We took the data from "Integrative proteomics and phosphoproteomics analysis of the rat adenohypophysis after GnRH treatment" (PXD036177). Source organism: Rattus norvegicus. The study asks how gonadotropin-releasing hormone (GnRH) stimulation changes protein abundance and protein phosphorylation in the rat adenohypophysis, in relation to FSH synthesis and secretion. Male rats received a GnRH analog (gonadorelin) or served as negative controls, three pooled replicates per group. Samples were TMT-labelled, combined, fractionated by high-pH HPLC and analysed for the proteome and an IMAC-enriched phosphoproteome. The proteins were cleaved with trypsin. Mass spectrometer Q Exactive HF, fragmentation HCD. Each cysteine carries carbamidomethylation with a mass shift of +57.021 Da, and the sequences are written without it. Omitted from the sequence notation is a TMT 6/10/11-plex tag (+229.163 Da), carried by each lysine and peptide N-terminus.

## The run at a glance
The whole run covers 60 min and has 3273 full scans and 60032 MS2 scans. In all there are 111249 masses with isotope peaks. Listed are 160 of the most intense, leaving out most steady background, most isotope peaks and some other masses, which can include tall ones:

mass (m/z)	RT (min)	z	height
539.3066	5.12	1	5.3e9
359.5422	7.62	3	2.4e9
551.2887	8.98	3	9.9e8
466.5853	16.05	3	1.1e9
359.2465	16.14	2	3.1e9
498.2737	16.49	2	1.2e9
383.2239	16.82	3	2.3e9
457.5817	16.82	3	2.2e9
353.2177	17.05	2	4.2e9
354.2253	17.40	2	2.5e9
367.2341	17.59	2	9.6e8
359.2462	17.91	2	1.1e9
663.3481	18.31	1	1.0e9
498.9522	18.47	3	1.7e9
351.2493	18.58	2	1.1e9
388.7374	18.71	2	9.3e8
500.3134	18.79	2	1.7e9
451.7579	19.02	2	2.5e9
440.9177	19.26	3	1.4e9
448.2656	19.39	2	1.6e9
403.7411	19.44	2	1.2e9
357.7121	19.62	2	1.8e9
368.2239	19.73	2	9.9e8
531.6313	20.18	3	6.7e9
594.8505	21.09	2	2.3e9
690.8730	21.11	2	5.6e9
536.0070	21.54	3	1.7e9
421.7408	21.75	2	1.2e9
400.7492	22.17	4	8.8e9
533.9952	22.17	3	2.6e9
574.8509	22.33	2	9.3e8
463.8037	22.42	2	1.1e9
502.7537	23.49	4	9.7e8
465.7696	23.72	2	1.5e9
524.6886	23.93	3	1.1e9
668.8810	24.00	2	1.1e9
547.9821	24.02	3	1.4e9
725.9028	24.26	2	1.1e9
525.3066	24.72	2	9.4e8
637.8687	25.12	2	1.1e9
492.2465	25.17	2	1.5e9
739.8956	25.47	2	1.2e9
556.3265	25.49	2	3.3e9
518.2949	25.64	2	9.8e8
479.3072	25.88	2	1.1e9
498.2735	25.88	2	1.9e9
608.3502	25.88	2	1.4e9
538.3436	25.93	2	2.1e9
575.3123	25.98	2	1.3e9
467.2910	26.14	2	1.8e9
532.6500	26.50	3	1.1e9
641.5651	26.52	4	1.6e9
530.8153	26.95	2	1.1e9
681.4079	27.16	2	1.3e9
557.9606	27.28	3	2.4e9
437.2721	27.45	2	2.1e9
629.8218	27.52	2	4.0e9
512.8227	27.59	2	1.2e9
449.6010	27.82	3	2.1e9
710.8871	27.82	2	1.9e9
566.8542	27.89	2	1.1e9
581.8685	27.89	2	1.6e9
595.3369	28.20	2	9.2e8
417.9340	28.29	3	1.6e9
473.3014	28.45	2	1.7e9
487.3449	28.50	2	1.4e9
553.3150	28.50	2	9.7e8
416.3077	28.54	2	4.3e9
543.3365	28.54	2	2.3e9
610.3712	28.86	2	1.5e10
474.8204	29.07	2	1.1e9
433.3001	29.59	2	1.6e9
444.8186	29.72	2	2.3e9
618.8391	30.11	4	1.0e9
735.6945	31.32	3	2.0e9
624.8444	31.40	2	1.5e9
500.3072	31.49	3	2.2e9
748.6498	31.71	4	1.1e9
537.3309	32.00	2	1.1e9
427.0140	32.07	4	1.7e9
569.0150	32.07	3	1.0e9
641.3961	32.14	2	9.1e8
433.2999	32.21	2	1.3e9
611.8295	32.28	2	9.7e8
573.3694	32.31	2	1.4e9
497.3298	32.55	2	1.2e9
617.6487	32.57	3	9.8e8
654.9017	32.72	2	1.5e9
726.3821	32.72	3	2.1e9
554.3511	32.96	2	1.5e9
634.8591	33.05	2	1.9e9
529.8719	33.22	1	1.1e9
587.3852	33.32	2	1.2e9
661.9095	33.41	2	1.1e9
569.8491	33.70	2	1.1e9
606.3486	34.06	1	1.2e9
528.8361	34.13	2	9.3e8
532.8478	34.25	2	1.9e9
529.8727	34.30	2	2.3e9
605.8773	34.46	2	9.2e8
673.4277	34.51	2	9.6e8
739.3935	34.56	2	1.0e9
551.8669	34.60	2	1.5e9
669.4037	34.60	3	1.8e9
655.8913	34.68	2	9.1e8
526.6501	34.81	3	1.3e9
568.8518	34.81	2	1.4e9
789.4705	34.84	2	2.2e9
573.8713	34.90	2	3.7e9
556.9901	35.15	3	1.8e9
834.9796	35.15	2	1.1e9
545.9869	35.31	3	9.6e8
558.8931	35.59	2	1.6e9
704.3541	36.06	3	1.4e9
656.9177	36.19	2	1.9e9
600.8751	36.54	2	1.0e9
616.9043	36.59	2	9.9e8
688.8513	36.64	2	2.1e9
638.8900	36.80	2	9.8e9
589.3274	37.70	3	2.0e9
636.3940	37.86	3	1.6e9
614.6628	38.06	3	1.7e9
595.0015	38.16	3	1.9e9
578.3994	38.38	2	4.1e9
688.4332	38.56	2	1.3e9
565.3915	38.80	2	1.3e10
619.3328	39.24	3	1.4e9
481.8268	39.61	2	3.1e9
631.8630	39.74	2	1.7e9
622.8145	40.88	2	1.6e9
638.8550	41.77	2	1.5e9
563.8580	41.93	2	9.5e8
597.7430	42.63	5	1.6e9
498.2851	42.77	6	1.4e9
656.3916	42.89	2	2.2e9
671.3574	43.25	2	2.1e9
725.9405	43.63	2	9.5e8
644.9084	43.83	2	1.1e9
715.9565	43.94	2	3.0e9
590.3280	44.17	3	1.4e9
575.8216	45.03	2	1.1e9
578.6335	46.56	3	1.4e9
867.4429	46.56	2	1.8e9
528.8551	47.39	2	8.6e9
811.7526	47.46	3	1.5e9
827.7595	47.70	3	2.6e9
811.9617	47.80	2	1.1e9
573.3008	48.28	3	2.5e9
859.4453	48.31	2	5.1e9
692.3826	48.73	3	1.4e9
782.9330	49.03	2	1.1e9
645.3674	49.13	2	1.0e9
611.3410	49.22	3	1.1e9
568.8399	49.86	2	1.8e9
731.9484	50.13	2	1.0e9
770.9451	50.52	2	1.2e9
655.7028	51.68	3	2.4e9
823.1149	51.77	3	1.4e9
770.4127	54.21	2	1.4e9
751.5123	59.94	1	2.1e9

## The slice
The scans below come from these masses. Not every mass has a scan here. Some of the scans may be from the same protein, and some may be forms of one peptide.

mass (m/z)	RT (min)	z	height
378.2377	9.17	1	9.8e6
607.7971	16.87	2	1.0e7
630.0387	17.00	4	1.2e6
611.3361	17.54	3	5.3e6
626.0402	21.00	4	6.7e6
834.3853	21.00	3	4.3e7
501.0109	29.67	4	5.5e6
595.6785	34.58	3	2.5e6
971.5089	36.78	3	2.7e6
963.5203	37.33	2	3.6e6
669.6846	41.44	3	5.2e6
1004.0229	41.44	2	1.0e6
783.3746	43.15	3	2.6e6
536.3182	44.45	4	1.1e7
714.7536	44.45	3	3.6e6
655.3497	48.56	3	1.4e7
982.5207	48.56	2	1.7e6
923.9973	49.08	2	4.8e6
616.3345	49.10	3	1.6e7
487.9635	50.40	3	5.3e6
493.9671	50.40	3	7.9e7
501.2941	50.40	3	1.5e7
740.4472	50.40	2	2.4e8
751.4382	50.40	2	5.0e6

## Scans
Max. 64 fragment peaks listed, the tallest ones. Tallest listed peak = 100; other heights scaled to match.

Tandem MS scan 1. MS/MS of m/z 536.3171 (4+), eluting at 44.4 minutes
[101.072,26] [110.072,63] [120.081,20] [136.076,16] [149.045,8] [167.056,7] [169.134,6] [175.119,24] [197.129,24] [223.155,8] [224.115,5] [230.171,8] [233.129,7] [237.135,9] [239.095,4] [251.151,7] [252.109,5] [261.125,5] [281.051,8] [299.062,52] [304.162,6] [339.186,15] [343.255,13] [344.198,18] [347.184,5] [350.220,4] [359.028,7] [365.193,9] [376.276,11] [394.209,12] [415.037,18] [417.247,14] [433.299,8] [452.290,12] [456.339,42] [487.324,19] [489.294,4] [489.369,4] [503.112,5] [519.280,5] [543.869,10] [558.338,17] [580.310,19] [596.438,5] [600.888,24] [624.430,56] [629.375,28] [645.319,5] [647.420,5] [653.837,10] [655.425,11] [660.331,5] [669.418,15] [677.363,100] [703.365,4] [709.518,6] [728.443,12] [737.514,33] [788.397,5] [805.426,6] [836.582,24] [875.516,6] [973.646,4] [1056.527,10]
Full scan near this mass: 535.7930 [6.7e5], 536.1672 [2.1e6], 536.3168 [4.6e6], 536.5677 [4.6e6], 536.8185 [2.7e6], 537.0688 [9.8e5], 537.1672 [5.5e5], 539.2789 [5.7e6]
Top hit: LLPAIVHINHQPYLER - 99%
Protein: RNA helicase (Ddx17, A6HSS3)
Annotation: y(1) = 175.119 | y(2) = 304.162 | y(3) = 417.247 | y(4) = 580.310 | y(5) = 677.363 | y(5)++ = 339.186 | y(6) = 805.426 | y(8) = 1056.527 | y(10)++ = 653.837 | y(11)++ = 703.365 | b(1) = 343.255 | b(2) = 456.339 | b(4) = 624.430 | b(5) = 737.514 | b(6) = 836.582 | b(7) = 973.646 | b(7)++ = 487.324 | b(8)++ = 543.869 | b(9)++ = 600.888 | b(10)++ = 669.418 | y(5)-NH3 = 660.331 | y(6)-NH3 = 788.397 | y(6)-H2O++ = 394.209 | y(10)-NH3++ = 645.319 | a(4) = 596.438 | a(5) = 709.518 | internal-HI-CO = 223.155 | internal-NH-CO = 224.115 | internal-PY-CO = 233.129 | internal-VH = 237.135 | internal-HI = 251.151 | internal-NH = 252.109 | internal-PY = 261.125 | internal-IVH = 350.220 | internal-HIN = 365.193 | Q immonium = 101.072 | H immonium = 110.072 | Y immonium = 136.076 | cleaved tag = 230.171

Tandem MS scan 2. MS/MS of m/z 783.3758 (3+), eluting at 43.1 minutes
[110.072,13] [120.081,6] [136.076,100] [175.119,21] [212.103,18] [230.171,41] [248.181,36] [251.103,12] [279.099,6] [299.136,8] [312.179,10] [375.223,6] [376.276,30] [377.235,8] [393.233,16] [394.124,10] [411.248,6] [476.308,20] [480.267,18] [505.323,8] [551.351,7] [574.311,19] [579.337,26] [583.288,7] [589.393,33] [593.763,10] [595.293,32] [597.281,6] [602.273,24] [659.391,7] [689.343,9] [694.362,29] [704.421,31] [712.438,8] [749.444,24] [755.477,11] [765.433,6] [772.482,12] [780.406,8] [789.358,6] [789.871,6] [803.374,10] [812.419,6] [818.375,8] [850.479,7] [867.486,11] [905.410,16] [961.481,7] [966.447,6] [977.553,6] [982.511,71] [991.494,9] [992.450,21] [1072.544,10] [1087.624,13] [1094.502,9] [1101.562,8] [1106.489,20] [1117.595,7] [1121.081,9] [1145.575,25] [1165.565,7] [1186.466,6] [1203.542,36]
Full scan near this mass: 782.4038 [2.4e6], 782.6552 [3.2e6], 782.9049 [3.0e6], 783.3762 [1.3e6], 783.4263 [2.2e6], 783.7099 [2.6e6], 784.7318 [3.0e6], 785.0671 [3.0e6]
Top hit: FVIN(deam)YDYPNSSEDYVHR - 99%
Protein: RNA helicase (Ddx17, A6HSS3)
Annotation: y(1) = 175.119 | y(2) = 312.179 | y(3) = 411.248 | y(4) = 574.311 | y(5) = 689.343 | y(6) = 818.375 | y(7) = 905.410 | y(8) = 992.450 | y(9) = 1106.489 | y(10) = 1203.542 | y(10)++ = 602.273 | b(2) = 476.308 | b(3) = 589.393 | b(4) = 704.421 | b(5) = 867.486 | b(6) = 982.511 | b(7) = 1145.575 | y(3)-H2O = 393.233 | y(10)-NH3++ = 593.763 | internal-PN = 212.103 | internal-N(deam)Y-CO = 251.103 | internal-N(deam)Y = 279.099 | internal-PNS = 299.136 | internal-N(deam)YD = 394.124 | H immonium = 110.072 | F immonium = 120.081 | Y immonium = 136.076 | cleaved tag = 230.171

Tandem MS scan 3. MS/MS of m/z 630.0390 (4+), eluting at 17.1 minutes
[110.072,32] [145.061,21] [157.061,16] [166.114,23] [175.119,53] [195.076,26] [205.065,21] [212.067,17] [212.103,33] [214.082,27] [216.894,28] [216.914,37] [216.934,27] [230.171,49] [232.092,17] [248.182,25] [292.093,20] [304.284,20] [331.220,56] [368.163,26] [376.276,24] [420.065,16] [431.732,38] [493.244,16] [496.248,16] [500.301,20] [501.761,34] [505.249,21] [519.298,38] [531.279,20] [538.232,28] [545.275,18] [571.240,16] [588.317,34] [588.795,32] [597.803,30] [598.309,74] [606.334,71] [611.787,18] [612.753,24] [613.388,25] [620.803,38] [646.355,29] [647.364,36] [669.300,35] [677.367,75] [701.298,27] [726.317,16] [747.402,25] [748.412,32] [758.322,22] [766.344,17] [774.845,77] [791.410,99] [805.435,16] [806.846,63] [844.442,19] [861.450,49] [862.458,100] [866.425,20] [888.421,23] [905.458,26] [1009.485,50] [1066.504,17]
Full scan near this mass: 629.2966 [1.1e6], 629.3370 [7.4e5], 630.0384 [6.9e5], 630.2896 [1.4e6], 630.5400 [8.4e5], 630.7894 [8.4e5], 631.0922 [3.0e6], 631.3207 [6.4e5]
Top hit: TTSSANNPNLM(ox)YQDECDRR - 99%
Protein: RNA helicase (Ddx17, A6HSS3)
Annotation: y(1) = 175.119 | y(2)++ = 166.114 | y(5)++ = 368.163 | y(8)++ = 571.240 | y(10)++ = 701.298 | y(11)++ = 758.322 | y(12)++ = 806.846 | y(12)+++ = 538.232 | b(1) = 331.220 | b(3) = 519.298 | b(4) = 606.334 | b(5) = 677.367 | b(6) = 791.410 | b(7) = 905.458 | y(10)-CH4SO++ = 669.300 | y(11)-CH4SO++ = 726.317 | y(12)-CH4SO++ = 774.845 | b(4)-H2O = 588.317 | b(7)-NH3 = 888.421 | cleaved tag = 230.171

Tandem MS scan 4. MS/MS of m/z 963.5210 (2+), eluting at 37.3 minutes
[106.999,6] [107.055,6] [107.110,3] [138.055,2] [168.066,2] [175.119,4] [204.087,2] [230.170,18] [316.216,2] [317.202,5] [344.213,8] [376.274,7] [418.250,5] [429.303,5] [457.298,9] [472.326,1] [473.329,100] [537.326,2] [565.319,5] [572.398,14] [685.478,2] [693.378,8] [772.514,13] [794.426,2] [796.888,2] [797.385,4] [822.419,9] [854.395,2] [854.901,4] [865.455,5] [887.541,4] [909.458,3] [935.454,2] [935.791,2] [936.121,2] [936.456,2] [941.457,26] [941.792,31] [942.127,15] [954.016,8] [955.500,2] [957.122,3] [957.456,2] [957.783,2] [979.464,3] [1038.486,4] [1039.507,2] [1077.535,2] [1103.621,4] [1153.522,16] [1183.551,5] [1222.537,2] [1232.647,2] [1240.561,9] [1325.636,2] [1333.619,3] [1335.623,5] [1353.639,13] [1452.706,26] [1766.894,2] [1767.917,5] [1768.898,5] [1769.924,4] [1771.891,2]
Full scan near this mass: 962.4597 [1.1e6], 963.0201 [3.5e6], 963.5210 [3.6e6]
Top hit: STFQESEDSIVPK picked at isotope +1 - 99%
Protein: A-kinase anchor protein SPHKAP (Sphkap, P0C6C0)
Annotation: y(1) = 376.274 | y(2) = 473.329 | y(3) = 572.398 | y(4) = 685.478 | y(5) = 772.514 | y(6) = 887.541 | y(8) = 1103.621 | b(1) = 317.202 | b(2) = 418.250 | b(3) = 565.319 | b(4) = 693.378 | b(5) = 822.419 | b(6) = 909.458 | b(7) = 1038.486 | b(8) = 1153.522 | b(9) = 1240.561 | b(10) = 1353.639 | b(11) = 1452.706 | b(9)-H2O = 1222.537 | b(10)-H2O = 1335.623 | a(3) = 537.326 | a(5) = 794.426 | a(10) = 1325.636 | parent-H2O++ = 954.016 | cleaved tag = 230.170

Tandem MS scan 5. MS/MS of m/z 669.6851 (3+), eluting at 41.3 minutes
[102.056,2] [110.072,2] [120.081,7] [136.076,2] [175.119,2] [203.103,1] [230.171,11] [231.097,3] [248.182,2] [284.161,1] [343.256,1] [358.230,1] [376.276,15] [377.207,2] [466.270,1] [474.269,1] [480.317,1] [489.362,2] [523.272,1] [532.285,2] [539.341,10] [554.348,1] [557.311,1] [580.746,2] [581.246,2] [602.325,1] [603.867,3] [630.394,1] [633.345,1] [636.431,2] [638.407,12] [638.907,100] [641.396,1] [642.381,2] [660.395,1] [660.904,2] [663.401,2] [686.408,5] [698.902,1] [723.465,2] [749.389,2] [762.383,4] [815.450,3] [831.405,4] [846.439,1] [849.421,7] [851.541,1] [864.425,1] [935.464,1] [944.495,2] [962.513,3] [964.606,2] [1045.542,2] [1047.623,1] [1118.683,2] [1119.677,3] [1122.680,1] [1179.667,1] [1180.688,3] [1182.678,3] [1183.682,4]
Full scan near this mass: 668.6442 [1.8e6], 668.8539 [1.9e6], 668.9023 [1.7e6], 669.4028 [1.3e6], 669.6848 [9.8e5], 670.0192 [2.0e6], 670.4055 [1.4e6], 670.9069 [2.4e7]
Top hit: QSSTESITEEFYK - 99%
Protein: A-kinase anchor protein SPHKAP (Sphkap, P0C6C0)
Annotation: y(1) = 376.276 | y(2) = 539.341 | y(3) = 686.408 | y(4) = 815.450 | y(5) = 944.495 | y(6) = 1045.542 | y(6)++ = 523.272 | b(1) = 358.230 | b(4) = 633.345 | b(5) = 762.383 | b(6) = 849.421 | b(6)-H2O = 831.405 | E immonium = 102.056 | F immonium = 120.081 | Y immonium = 136.076 | cleaved tag = 230.171

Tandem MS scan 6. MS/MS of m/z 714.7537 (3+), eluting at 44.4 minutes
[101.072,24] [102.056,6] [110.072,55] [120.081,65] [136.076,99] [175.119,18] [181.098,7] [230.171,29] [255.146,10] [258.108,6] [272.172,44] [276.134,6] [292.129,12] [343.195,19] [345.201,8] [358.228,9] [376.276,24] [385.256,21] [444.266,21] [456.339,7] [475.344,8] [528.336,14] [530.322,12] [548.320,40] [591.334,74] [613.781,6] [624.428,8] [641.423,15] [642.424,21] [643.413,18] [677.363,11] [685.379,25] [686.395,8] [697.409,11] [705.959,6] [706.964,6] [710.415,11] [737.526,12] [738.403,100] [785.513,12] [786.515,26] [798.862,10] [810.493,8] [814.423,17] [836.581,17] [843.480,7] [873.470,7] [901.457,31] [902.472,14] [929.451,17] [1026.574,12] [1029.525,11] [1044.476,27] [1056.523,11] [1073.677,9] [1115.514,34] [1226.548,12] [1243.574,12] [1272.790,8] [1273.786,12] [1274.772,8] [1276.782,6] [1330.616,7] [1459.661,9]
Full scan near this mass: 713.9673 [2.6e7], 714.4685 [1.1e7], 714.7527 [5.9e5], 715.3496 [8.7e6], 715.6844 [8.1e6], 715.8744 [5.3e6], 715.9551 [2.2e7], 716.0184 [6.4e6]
The same neutral mass as scan 1, at another charge and at about the same time. Recurring here: scan 1's b(2), b(4), b(6), y(1), y(5) and y(8).
Top hit: LLPAIVHINHQPYLER - 60% / something else - 40%
Protein: RNA helicase (Ddx17, A6HSS3), if the peptide is right
Annotation: y(1) = 175.119 | y(5) = 677.363 | y(8) = 1056.523 | b(2) = 456.339 | b(4) = 624.428 | b(6) = 836.581 | Q immonium = 101.072 | E immonium = 102.056 | H immonium = 110.072 | Y immonium = 136.076 | cleaved tag = 230.171

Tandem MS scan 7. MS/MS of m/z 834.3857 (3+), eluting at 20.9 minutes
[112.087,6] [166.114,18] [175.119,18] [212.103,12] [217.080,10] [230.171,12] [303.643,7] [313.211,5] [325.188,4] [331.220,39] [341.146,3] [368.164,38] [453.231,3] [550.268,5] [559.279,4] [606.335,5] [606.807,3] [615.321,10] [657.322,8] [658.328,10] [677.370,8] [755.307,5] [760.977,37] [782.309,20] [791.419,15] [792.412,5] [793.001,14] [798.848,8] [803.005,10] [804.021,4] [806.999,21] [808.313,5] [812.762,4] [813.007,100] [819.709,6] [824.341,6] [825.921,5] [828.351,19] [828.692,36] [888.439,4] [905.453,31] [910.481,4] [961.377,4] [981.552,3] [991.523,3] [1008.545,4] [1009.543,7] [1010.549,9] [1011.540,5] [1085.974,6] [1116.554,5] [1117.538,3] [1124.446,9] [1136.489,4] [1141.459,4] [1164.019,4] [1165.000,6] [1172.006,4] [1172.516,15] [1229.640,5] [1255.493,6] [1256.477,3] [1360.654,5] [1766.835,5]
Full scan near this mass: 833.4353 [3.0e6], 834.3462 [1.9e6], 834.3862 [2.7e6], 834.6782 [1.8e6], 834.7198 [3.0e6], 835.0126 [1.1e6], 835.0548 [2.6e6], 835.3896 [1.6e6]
Against scan 3, the neutral mass is about 15.99 Da lighter. The peaks in common include scan 3's b(1), b(4), b(5), b(6), b(7), y(1), y(2)++ and y(5)++. Shifted by that mass, divided by the ion's charge: scan 3's y(12)++ to 798.848.
Top hit: TTSSANNPNLMYQDECDRR - 99%
Protein: RNA helicase (Ddx17, A6HSS3)
Annotation: y(1) = 175.119 | y(2)++ = 166.114 | y(4)++ = 303.643 | y(5)++ = 368.164 | y(8) = 1141.459 | y(12)++ = 798.848 | y(18)++ = 1085.974 | b(1) = 331.220 | b(4) = 606.335 | b(5) = 677.370 | b(6) = 791.419 | b(7) = 905.453 | b(9) = 1116.554 | b(10) = 1229.640 | b(11) = 1360.654 | b(14) = 1766.835 | b(18)++ = 1164.019 | y(2)-H2O = 313.211 | y(7)-NH3 = 961.377 | y(8)-NH3 = 1124.446 | y(9)-NH3 = 1255.493 | b(7)-NH3 = 888.439 | internal-PNL = 325.188 | R-NH3 immonium = 112.087 | cleaved tag = 230.171

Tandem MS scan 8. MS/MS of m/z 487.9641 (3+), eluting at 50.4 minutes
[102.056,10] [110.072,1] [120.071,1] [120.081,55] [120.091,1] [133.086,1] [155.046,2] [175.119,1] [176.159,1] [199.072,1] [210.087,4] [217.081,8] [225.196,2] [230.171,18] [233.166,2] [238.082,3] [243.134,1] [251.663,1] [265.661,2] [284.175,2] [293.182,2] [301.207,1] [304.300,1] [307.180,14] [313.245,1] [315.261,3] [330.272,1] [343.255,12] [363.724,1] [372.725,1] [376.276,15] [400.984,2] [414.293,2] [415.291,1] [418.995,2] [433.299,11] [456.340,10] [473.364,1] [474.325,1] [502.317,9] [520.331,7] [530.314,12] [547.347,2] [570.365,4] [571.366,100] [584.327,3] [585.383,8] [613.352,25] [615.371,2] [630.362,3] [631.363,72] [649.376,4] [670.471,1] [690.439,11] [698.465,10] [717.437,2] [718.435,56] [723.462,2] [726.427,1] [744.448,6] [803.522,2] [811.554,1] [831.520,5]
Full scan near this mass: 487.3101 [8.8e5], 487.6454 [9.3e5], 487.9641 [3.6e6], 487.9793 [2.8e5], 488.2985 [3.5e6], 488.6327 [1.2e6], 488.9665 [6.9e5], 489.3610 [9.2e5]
Top hit: LIDFLE(-h2o)SGK - 55% / LIDFLES(-h2o)GK - 35%
Too few site-determining ions to place the modification firmly.
Protein: RNA helicase (Ddx17, A6HSS3)
Annotation, taking the likeliest candidate: y(1) = 376.276 | y(2) = 433.299 | y(3) = 520.331 | y(4) = 631.363 | y(5) = 744.448 | y(5)++ = 372.725 | b(1) = 343.255 | b(2) = 456.340 | b(3) = 571.366 | b(4) = 718.435 | b(5) = 831.520 | y(2)-H2O = 415.291 | y(3)-H2O = 502.317 | y(3)-H2O++ = 251.663 | y(4)-H2O = 613.352 | y(4)-H2O++ = 307.180 | y(5)-H2O++ = 363.724 | a(1) = 315.261 | a(4) = 690.439 | a(5) = 803.522 | internal-E(-h2o)S = 199.072 | F immonium = 120.081 | cleaved tag = 230.171

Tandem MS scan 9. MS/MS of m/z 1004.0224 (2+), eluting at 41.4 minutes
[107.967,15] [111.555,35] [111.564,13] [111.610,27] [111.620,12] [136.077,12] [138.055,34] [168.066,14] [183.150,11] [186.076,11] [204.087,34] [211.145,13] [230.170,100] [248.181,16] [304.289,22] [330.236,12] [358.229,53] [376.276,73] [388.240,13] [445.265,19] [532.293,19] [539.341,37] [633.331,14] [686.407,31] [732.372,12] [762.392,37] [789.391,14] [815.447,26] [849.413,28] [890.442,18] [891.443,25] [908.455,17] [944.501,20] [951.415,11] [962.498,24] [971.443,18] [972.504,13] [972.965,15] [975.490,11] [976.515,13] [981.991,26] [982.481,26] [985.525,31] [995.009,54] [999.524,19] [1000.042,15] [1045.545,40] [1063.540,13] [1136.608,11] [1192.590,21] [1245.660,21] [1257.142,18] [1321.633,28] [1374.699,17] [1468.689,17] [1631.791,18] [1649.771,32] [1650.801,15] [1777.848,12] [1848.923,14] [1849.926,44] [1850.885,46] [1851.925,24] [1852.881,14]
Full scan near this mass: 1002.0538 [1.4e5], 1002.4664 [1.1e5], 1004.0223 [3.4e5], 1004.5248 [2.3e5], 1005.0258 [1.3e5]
The same neutral mass as scan 5, in a different charge state and at about the same time. The peaks in common include scan 5's b(5), b(6), y(1), y(2), y(3), y(4), y(5) and y(6).
Top hit: QSSTESITEEFYK - 99%
Protein: A-kinase anchor protein SPHKAP (Sphkap, P0C6C0)
Annotation: y(1) = 376.276 | y(2) = 539.341 | y(3) = 686.407 | y(4) = 815.447 | y(5) = 944.501 | y(6) = 1045.545 | y(8) = 1245.660 | y(9) = 1374.699 | b(1) = 358.229 | b(2) = 445.265 | b(3) = 532.293 | b(4) = 633.331 | b(5) = 762.392 | b(6) = 849.413 | b(7) = 962.498 | b(8) = 1063.540 | b(9) = 1192.590 | b(10) = 1321.633 | b(11) = 1468.689 | b(12) = 1631.791 | a(1) = 330.236 | parent-H2O++ = 995.009 | Y immonium = 136.077 | cleaved tag = 230.170

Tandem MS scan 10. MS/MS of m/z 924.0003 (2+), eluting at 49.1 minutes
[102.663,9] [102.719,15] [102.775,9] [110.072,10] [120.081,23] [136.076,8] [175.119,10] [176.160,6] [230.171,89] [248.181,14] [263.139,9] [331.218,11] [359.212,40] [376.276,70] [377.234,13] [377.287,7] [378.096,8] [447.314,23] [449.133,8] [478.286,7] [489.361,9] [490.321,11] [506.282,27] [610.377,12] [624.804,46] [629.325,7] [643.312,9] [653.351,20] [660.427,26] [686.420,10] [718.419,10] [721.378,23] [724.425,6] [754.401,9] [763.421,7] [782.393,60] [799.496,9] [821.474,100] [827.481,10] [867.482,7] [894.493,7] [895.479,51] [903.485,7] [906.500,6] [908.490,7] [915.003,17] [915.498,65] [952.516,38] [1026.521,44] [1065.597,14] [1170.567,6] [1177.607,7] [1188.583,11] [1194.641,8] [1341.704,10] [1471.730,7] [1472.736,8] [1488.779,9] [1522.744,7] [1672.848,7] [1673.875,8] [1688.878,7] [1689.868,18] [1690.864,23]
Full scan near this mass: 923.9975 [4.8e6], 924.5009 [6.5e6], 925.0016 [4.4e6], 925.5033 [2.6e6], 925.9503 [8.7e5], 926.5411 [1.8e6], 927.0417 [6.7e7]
Top hit: EFFEIMPNYAK - 99%
Protein: Propionyl-CoA carboxylase beta chain, mitochondrial (Pccb, P07633)
Annotation: y(1) = 376.276 | y(2) = 447.314 | y(3) = 610.377 | y(4) = 724.425 | y(5) = 821.474 | y(6) = 952.516 | y(7) = 1065.597 | y(8) = 1194.641 | y(9) = 1341.704 | y(10) = 1488.779 | b(1) = 359.212 | b(2) = 506.282 | b(3) = 653.351 | b(4) = 782.393 | b(5) = 895.479 | b(6) = 1026.521 | y(8)-NH3 = 1177.607 | a(1) = 331.218 | a(2) = 478.286 | a(4) = 754.401 | a(5) = 867.482 | F immonium = 120.081 | Y immonium = 136.076 | cleaved tag = 230.171

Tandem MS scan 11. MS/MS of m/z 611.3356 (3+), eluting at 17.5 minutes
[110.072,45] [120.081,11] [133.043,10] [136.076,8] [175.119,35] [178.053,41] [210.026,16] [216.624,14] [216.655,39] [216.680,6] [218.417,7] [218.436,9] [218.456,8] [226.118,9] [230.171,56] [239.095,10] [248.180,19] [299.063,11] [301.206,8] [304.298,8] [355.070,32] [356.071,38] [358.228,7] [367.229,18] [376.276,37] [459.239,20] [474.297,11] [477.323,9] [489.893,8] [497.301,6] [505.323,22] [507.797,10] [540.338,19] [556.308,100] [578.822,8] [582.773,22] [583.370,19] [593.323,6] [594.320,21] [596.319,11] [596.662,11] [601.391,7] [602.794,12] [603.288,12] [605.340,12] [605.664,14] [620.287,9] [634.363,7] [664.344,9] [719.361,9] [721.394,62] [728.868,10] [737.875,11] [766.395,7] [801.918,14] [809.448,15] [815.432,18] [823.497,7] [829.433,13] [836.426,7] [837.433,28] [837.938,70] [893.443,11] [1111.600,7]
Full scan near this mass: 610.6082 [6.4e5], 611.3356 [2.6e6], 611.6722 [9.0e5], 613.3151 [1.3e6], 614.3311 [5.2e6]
Top hit: AGRPTGGLGDSEEK - 99%
Protein: HIRA interacting protein 3 (Hirip3, E9PSX7)
Annotation: y(1) = 376.276 | y(2) = 505.323 | y(3) = 634.363 | y(4) = 721.394 | y(5) = 836.426 | y(6) = 893.443 | y(12)++ = 737.875 | y(13)++ = 766.395 | b(1) = 301.206 | b(2) = 358.228 | b(10) = 1111.600 | b(10)++ = 556.308 | b(12)++ = 664.344 | b(13)++ = 728.868 | y(10)-NH3++ = 602.794 | b(3)-NH3 = 497.301 | b(7)-NH3 = 809.448 | parent-H2O+++ = 605.340 | parent-NH3+++ = 605.664 | cleaved tag = 230.171

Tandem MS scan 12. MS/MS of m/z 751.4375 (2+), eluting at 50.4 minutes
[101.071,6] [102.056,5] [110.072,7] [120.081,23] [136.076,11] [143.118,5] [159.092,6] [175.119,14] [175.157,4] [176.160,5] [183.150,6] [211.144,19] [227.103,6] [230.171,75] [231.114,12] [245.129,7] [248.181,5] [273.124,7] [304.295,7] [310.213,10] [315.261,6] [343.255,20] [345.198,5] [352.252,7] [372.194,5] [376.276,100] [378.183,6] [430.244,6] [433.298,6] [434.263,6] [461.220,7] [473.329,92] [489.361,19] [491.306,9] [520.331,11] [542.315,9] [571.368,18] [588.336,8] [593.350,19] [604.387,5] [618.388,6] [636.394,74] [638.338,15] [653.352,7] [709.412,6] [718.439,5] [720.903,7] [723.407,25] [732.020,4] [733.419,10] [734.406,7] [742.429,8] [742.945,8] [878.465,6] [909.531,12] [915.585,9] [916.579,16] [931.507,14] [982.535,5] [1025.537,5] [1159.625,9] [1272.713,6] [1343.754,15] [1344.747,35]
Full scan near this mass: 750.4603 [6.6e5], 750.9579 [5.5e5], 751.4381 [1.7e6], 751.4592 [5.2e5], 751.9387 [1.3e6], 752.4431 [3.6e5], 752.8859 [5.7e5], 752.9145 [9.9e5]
Top hit: LIDFLESGK with a sodium ion in place of a proton (+21.982 Da); the site is not settled - 90%
Protein: RNA helicase (Ddx17, A6HSS3)
Annotation: y(1) = 376.276 | y(2) = 433.298 | y(3) = 520.331 | y(6) = 931.507 | y(8) = 1159.625 | b(1) = 343.255 | b(3) = 571.368 | b(4) = 718.439 | a(1) = 315.261 | parent-H2O++ = 742.429 | F immonium = 120.081 | cleaved tag = 230.171

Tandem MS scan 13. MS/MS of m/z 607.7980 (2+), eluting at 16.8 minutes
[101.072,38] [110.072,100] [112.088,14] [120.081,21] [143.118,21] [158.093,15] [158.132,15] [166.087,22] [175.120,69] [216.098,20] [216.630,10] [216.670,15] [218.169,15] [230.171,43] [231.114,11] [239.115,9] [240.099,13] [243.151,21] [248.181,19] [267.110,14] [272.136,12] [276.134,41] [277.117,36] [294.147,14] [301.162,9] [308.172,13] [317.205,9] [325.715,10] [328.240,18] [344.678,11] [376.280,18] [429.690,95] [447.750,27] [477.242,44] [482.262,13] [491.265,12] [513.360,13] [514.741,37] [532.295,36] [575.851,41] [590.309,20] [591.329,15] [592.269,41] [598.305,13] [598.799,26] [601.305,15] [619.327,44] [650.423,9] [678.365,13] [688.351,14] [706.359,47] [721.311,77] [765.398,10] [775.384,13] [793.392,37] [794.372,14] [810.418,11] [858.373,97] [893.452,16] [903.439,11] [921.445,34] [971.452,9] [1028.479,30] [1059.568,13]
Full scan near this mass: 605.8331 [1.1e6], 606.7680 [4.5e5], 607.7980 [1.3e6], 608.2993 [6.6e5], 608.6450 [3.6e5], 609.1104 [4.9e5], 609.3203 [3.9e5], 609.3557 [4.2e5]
Top hit: SSQSSSQQF - 99%
Protein: RNA helicase (Ddx17, A6HSS3)
Annotation: y(1) = 166.087 | y(2) = 294.147 | b(1) = 317.205 | b(3) = 532.295 | b(4) = 619.327 | b(5) = 706.359 | b(6) = 793.392 | b(7) = 921.445 | y(2)-H2O = 276.134 | y(2)-NH3 = 277.117 | b(5)-H2O = 688.351 | b(6)-H2O = 775.384 | b(7)-H2O = 903.439 | a(4) = 591.329 | a(5) = 678.365 | a(6) = 765.398 | a(7) = 893.452 | parent-H2O++ = 598.799 | Q immonium = 101.072 | F immonium = 120.081 | cleaved tag = 230.171

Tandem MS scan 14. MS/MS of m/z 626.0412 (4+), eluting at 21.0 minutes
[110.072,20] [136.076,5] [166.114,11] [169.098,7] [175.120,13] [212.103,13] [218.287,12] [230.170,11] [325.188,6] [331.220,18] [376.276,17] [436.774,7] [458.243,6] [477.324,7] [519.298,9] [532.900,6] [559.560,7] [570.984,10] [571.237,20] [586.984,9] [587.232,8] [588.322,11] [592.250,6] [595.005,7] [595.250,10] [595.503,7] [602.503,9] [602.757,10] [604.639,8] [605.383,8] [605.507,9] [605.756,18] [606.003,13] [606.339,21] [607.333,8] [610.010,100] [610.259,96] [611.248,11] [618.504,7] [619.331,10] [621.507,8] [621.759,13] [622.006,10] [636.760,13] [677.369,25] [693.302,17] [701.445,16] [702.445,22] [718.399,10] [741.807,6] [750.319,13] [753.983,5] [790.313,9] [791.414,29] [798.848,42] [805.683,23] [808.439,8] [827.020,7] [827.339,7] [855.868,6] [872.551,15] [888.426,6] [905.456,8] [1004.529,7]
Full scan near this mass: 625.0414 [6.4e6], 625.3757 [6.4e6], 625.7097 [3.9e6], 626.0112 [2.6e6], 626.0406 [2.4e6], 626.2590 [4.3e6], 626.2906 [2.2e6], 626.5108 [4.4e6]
Same neutral mass as scan 7, at another charge and at about the same time. The peaks in common include scan 7's b(1), b(4), b(5), b(6), b(7), y(1), y(2)++ and y(12)++.
Top hit: TTSSANNPNLMYQDECDRR - 99%
Protein: RNA helicase (Ddx17, A6HSS3)
Annotation: y(1) = 175.120 | y(2)++ = 166.114 | y(8)++ = 571.237 | y(9)++ = 636.760 | y(10)++ = 693.302 | y(11)++ = 750.319 | y(12)++ = 798.848 | y(12)+++ = 532.900 | y(13)++ = 855.868 | b(1) = 331.220 | b(3) = 519.298 | b(4) = 606.339 | b(5) = 677.369 | b(6) = 791.414 | b(7) = 905.456 | y(11)-NH3++ = 741.807 | b(4)-H2O = 588.322 | b(7)-NH3 = 888.426 | internal-PNL = 325.188 | Y immonium = 136.076 | cleaved tag = 230.170

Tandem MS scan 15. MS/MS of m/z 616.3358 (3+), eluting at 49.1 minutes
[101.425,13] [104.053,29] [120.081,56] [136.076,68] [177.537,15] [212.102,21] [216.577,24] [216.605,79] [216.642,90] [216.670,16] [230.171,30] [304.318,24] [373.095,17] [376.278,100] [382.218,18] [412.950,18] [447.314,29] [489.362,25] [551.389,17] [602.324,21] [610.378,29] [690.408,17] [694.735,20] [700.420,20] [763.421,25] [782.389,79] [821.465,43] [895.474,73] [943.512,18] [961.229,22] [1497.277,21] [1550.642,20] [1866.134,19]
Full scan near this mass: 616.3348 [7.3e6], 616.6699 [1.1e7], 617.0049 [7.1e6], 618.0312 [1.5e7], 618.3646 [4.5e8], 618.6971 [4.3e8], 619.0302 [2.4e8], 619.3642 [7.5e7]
The same neutral mass as scan 10, in a different charge state and at about the same time. Shared peaks include scan 10's b(4), b(5), y(1), y(2), y(3) and y(5).
Top hit: EFFEIMPNYAK - 98%
Protein: Propionyl-CoA carboxylase beta chain, mitochondrial (Pccb, P07633)
Annotation: y(1) = 376.278 | y(2) = 447.314 | y(3) = 610.378 | y(5) = 821.465 | b(4) = 782.389 | b(5) = 895.474 | internal-PN = 212.102 | M immonium = 104.053 | F immonium = 120.081 | Y immonium = 136.076 | cleaved tag = 230.171

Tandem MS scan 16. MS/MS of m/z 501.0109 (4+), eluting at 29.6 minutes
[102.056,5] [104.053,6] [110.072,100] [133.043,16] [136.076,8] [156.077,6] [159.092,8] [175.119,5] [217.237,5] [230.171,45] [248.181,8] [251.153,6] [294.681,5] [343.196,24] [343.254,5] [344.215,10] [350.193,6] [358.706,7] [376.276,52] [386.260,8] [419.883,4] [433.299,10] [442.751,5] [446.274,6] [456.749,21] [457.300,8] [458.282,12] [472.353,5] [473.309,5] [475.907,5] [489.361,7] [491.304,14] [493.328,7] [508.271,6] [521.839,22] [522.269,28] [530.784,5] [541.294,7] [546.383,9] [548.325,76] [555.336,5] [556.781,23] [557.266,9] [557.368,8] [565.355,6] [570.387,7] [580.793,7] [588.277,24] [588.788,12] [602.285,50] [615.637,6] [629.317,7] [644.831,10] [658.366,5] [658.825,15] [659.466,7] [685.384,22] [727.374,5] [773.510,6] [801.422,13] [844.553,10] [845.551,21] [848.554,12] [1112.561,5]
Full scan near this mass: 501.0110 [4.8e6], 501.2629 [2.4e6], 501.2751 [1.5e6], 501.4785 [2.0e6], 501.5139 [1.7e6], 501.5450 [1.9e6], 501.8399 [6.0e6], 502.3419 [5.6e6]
Top hit: RDGWPAMCIHGDK - 99%
Protein: RNA helicase (Ddx17, A6HSS3)
Annotation: y(1) = 376.276 | y(2) = 491.304 | y(3) = 548.325 | y(4) = 685.384 | y(4)++ = 343.196 | y(8)++ = 580.793 | y(9)++ = 629.317 | y(9)+++ = 419.883 | b(2)++ = 251.153 | b(6)++ = 456.749 | b(7)++ = 522.269 | b(8)++ = 602.285 | b(9)++ = 658.825 | b(3)-NH3 = 541.294 | b(4)-NH3 = 727.374 | a(2) = 473.309 | M immonium = 104.053 | H immonium = 110.072 | C(cam) immonium = 133.043 | W immonium = 159.092 | cleaved tag = 230.171

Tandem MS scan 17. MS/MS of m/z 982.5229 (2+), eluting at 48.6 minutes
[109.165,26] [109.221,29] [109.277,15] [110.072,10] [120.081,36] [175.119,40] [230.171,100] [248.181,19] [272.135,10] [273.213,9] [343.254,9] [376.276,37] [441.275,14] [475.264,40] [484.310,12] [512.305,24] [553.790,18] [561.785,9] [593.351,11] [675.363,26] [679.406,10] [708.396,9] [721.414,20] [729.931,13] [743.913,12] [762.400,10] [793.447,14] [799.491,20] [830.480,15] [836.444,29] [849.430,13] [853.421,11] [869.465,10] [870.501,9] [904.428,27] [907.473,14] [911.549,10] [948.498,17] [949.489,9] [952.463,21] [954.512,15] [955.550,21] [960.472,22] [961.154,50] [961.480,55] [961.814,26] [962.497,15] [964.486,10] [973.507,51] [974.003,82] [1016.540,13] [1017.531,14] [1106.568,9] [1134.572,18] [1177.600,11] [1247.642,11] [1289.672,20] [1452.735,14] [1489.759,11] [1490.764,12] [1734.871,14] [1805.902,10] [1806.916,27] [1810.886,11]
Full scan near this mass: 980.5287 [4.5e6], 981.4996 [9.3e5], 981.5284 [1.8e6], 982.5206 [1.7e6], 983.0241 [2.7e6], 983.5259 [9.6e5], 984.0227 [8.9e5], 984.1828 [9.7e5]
Top hit: PNAYSSVGELLESVNR - 99%
Protein: A-kinase anchor protein SPHKAP (Sphkap, P0C6C0)
Annotation: y(1) = 175.119 | y(4) = 475.264 | y(7) = 830.480 | y(9) = 1016.540 | y(12) = 1289.672 | y(13) = 1452.735 | b(3) = 512.305 | b(4) = 675.363 | b(5) = 762.400 | b(6) = 849.430 | b(7) = 948.498 | b(9) = 1134.572 | b(10) = 1247.642 | b(12) = 1489.759 | y(2)-NH3 = 272.135 | a(3) = 484.310 | a(9) = 1106.568 | parent-H2O++ = 973.507 | parent-NH3++ = 974.003 | cleaved tag = 230.171 | b(12) isotope = 1490.764

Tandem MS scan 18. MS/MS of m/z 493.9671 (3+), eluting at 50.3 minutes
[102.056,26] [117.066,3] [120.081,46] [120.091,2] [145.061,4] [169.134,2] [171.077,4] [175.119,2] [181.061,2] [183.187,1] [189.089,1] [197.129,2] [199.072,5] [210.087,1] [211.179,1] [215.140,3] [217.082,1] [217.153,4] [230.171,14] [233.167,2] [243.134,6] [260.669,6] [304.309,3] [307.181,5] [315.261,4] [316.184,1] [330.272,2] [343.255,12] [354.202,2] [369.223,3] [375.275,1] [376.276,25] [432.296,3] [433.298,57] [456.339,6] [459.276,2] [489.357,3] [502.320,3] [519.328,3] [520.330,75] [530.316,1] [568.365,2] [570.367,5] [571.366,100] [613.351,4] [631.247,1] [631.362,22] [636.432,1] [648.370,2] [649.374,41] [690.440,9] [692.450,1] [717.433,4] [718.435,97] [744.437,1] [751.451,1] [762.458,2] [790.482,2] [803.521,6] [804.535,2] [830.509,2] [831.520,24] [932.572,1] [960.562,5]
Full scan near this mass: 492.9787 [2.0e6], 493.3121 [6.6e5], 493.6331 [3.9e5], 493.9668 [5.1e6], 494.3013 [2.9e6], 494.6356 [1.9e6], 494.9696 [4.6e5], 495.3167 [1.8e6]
Against scan 12, this peptide measures about 21.98 Da lighter. Shared peaks include that scan's b(1), b(3), b(4), y(1), y(2) and y(3).
Top hit: LIDFLESGK - 99%
Protein: RNA helicase (Ddx17, A6HSS3)
Annotation: y(1) = 376.276 | y(2) = 433.298 | y(2)++ = 217.153 | y(3) = 520.330 | y(3)++ = 260.669 | y(4) = 649.374 | y(5) = 762.458 | b(1) = 343.255 | b(2) = 456.339 | b(3) = 571.366 | b(4) = 718.435 | b(5) = 831.520 | b(6) = 960.562 | y(3)-H2O = 502.320 | y(4)-H2O = 631.362 | y(4)-H2O++ = 316.184 | a(1) = 315.261 | a(4) = 690.440 | a(5) = 803.521 | a(6) = 932.572 | internal-SG-CO = 117.066 | internal-SG = 145.061 | internal-ES-CO = 189.089 | internal-ES-H2O = 199.072 | internal-LE-CO = 215.140 | internal-ES = 217.082 | internal-LE = 243.134 | E immonium = 102.056 | F immonium = 120.081 | cleaved tag = 230.171

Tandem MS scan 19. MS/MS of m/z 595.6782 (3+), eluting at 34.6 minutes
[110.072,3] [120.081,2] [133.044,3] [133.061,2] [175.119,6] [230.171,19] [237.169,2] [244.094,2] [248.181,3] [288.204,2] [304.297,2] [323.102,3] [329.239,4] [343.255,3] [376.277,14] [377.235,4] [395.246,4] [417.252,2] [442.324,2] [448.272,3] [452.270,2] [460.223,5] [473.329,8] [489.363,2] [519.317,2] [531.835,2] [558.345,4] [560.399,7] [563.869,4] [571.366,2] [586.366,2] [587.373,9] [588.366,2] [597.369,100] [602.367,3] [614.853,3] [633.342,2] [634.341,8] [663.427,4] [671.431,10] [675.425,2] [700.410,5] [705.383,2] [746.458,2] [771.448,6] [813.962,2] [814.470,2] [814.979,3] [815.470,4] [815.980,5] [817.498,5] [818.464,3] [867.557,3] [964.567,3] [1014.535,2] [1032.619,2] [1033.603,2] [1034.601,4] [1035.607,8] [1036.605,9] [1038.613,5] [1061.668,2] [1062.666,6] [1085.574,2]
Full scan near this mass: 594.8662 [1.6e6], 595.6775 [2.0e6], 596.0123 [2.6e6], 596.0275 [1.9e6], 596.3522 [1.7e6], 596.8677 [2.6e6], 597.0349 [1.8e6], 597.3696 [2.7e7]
Top hit: VLEEAN(deam)QAINPK - 65% / VLEEANQ(deam)AINPK - 35%
Too few site-determining ions to place the modification firmly.
Protein: RNA helicase (Ddx17, A6HSS3)
Annotation, taking the likeliest candidate: y(1) = 376.277 | y(2) = 473.329 | y(2)++ = 237.169 | y(3) = 587.373 | b(1) = 329.239 | b(2) = 442.324 | b(3) = 571.366 | b(4) = 700.410 | b(5) = 771.448 | b(7) = 1014.535 | b(8) = 1085.574 | cleaved tag = 230.171

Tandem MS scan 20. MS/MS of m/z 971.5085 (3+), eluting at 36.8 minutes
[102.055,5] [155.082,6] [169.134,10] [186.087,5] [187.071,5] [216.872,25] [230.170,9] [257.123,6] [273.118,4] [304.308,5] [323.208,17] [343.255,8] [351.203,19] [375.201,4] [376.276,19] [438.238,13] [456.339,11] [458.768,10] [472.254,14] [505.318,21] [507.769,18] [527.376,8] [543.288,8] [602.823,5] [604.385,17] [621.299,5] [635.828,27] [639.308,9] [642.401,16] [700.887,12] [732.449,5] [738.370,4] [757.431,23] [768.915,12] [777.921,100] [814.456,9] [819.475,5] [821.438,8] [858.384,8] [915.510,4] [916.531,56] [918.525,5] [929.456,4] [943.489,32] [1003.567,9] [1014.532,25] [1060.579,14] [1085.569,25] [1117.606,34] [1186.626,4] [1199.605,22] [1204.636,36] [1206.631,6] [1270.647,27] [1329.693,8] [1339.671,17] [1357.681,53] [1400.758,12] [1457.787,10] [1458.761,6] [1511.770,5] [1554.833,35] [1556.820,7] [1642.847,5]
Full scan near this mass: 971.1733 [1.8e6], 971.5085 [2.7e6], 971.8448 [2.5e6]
Top hit: IIADDGEAANASPGPVSGGSPSQVEK picked at isotope +1 - 99%
Protein: A-kinase anchor protein SPHKAP (Sphkap, P0C6C0)
Annotation: y(1) = 376.276 | y(2) = 505.318 | y(3) = 604.385 | y(4) = 732.449 | y(5) = 819.475 | y(6) = 916.531 | y(6)++ = 458.768 | y(7) = 1003.567 | y(8) = 1060.579 | y(9) = 1117.606 | y(10) = 1204.636 | y(10)++ = 602.823 | y(12) = 1400.758 | y(12)++ = 700.887 | y(13) = 1457.787 | y(14) = 1554.833 | y(14)++ = 777.921 | y(15)++ = 821.438 | b(1) = 343.255 | b(2) = 456.339 | b(3) = 527.376 | b(4) = 642.401 | b(5) = 757.431 | b(6) = 814.456 | b(7) = 943.489 | b(8) = 1014.532 | b(9) = 1085.569 | b(10) = 1199.605 | b(11) = 1270.647 | b(12) = 1357.681 | b(14) = 1511.770 | y(10)-H2O = 1186.626 | y(14)-H2O++ = 768.915 | b(12)-H2O = 1339.671 | a(12) = 1329.693 | internal-PG = 155.082 | internal-AN = 186.087 | internal-AD = 187.071 | internal-AAN = 257.123 | internal-NAS = 273.118 | internal-PGPV = 351.203 | internal-PGPVS = 438.238 | E immonium = 102.055 | cleaved tag = 230.170

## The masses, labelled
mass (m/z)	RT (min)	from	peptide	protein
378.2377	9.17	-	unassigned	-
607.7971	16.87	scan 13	SSQSSSQQF	Ddx17
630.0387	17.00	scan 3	TTSSANNPNLM(ox)YQDECDRR	Ddx17
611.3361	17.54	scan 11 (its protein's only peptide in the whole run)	AGRPTGGLGDSEEK	Hirip3 (rests on one peptide)
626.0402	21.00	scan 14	TTSSANNPNLMYQDECDRR	Ddx17
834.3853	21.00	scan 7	TTSSANNPNLMYQDECDRR	Ddx17
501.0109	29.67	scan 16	RDGWPAMCIHGDK	Ddx17
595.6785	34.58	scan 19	VLEEAN(deam)QAINPK (site uncertain)	Ddx17
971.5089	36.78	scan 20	IIADDGEAANASPGPVSGGSPSQVEK picked at isotope +1	Sphkap
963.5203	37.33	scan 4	STFQESEDSIVPK picked at isotope +1	Sphkap
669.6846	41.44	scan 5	QSSTESITEEFYK	Sphkap
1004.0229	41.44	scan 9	QSSTESITEEFYK	Sphkap
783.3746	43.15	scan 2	FVIN(deam)YDYPNSSEDYVHR	Ddx17
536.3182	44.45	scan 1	LLPAIVHINHQPYLER	Ddx17
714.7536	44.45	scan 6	LLPAIVHINHQPYLER (uncertain)	Ddx17, if the peptide is right
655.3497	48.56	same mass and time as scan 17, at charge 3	PNAYSSVGELLESVNR	Sphkap
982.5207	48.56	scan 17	PNAYSSVGELLESVNR	Sphkap
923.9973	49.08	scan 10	EFFEIMPNYAK	Pccb
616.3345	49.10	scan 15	EFFEIMPNYAK	Pccb
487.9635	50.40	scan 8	LIDFLE(-h2o)SGK (site uncertain)	Ddx17
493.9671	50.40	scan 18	LIDFLESGK	Ddx17
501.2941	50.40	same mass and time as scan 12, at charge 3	LIDFLESGK with a sodium ion in place of a proton (+21.982 Da); the site is not settled	Ddx17
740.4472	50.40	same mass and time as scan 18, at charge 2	LIDFLESGK	Ddx17
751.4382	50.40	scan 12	LIDFLESGK, carrying a sodium ion in place of a proton (+21.982 Da) at an undetermined site	Ddx17

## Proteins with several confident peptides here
- Scans 1, 2, 3, 7, 8, 12, 13, 14, 16, 18 and 19: 7 peptides of RNA helicase (Ddx17, A6HSS3). These scans cover residues 147-162, 226-234, 361-373, 410-426, 457-468, 492-510 and 594-602 of its 652 residues. Scan 6 may belong here too.
- Scans 4, 5, 9, 17 and 20: 4 peptides of A-kinase anchor protein SPHKAP (Sphkap, P0C6C0). These scans cover residues 626-641, 851-863, 1165-1177 and 1304-1329 of its 1683 residues.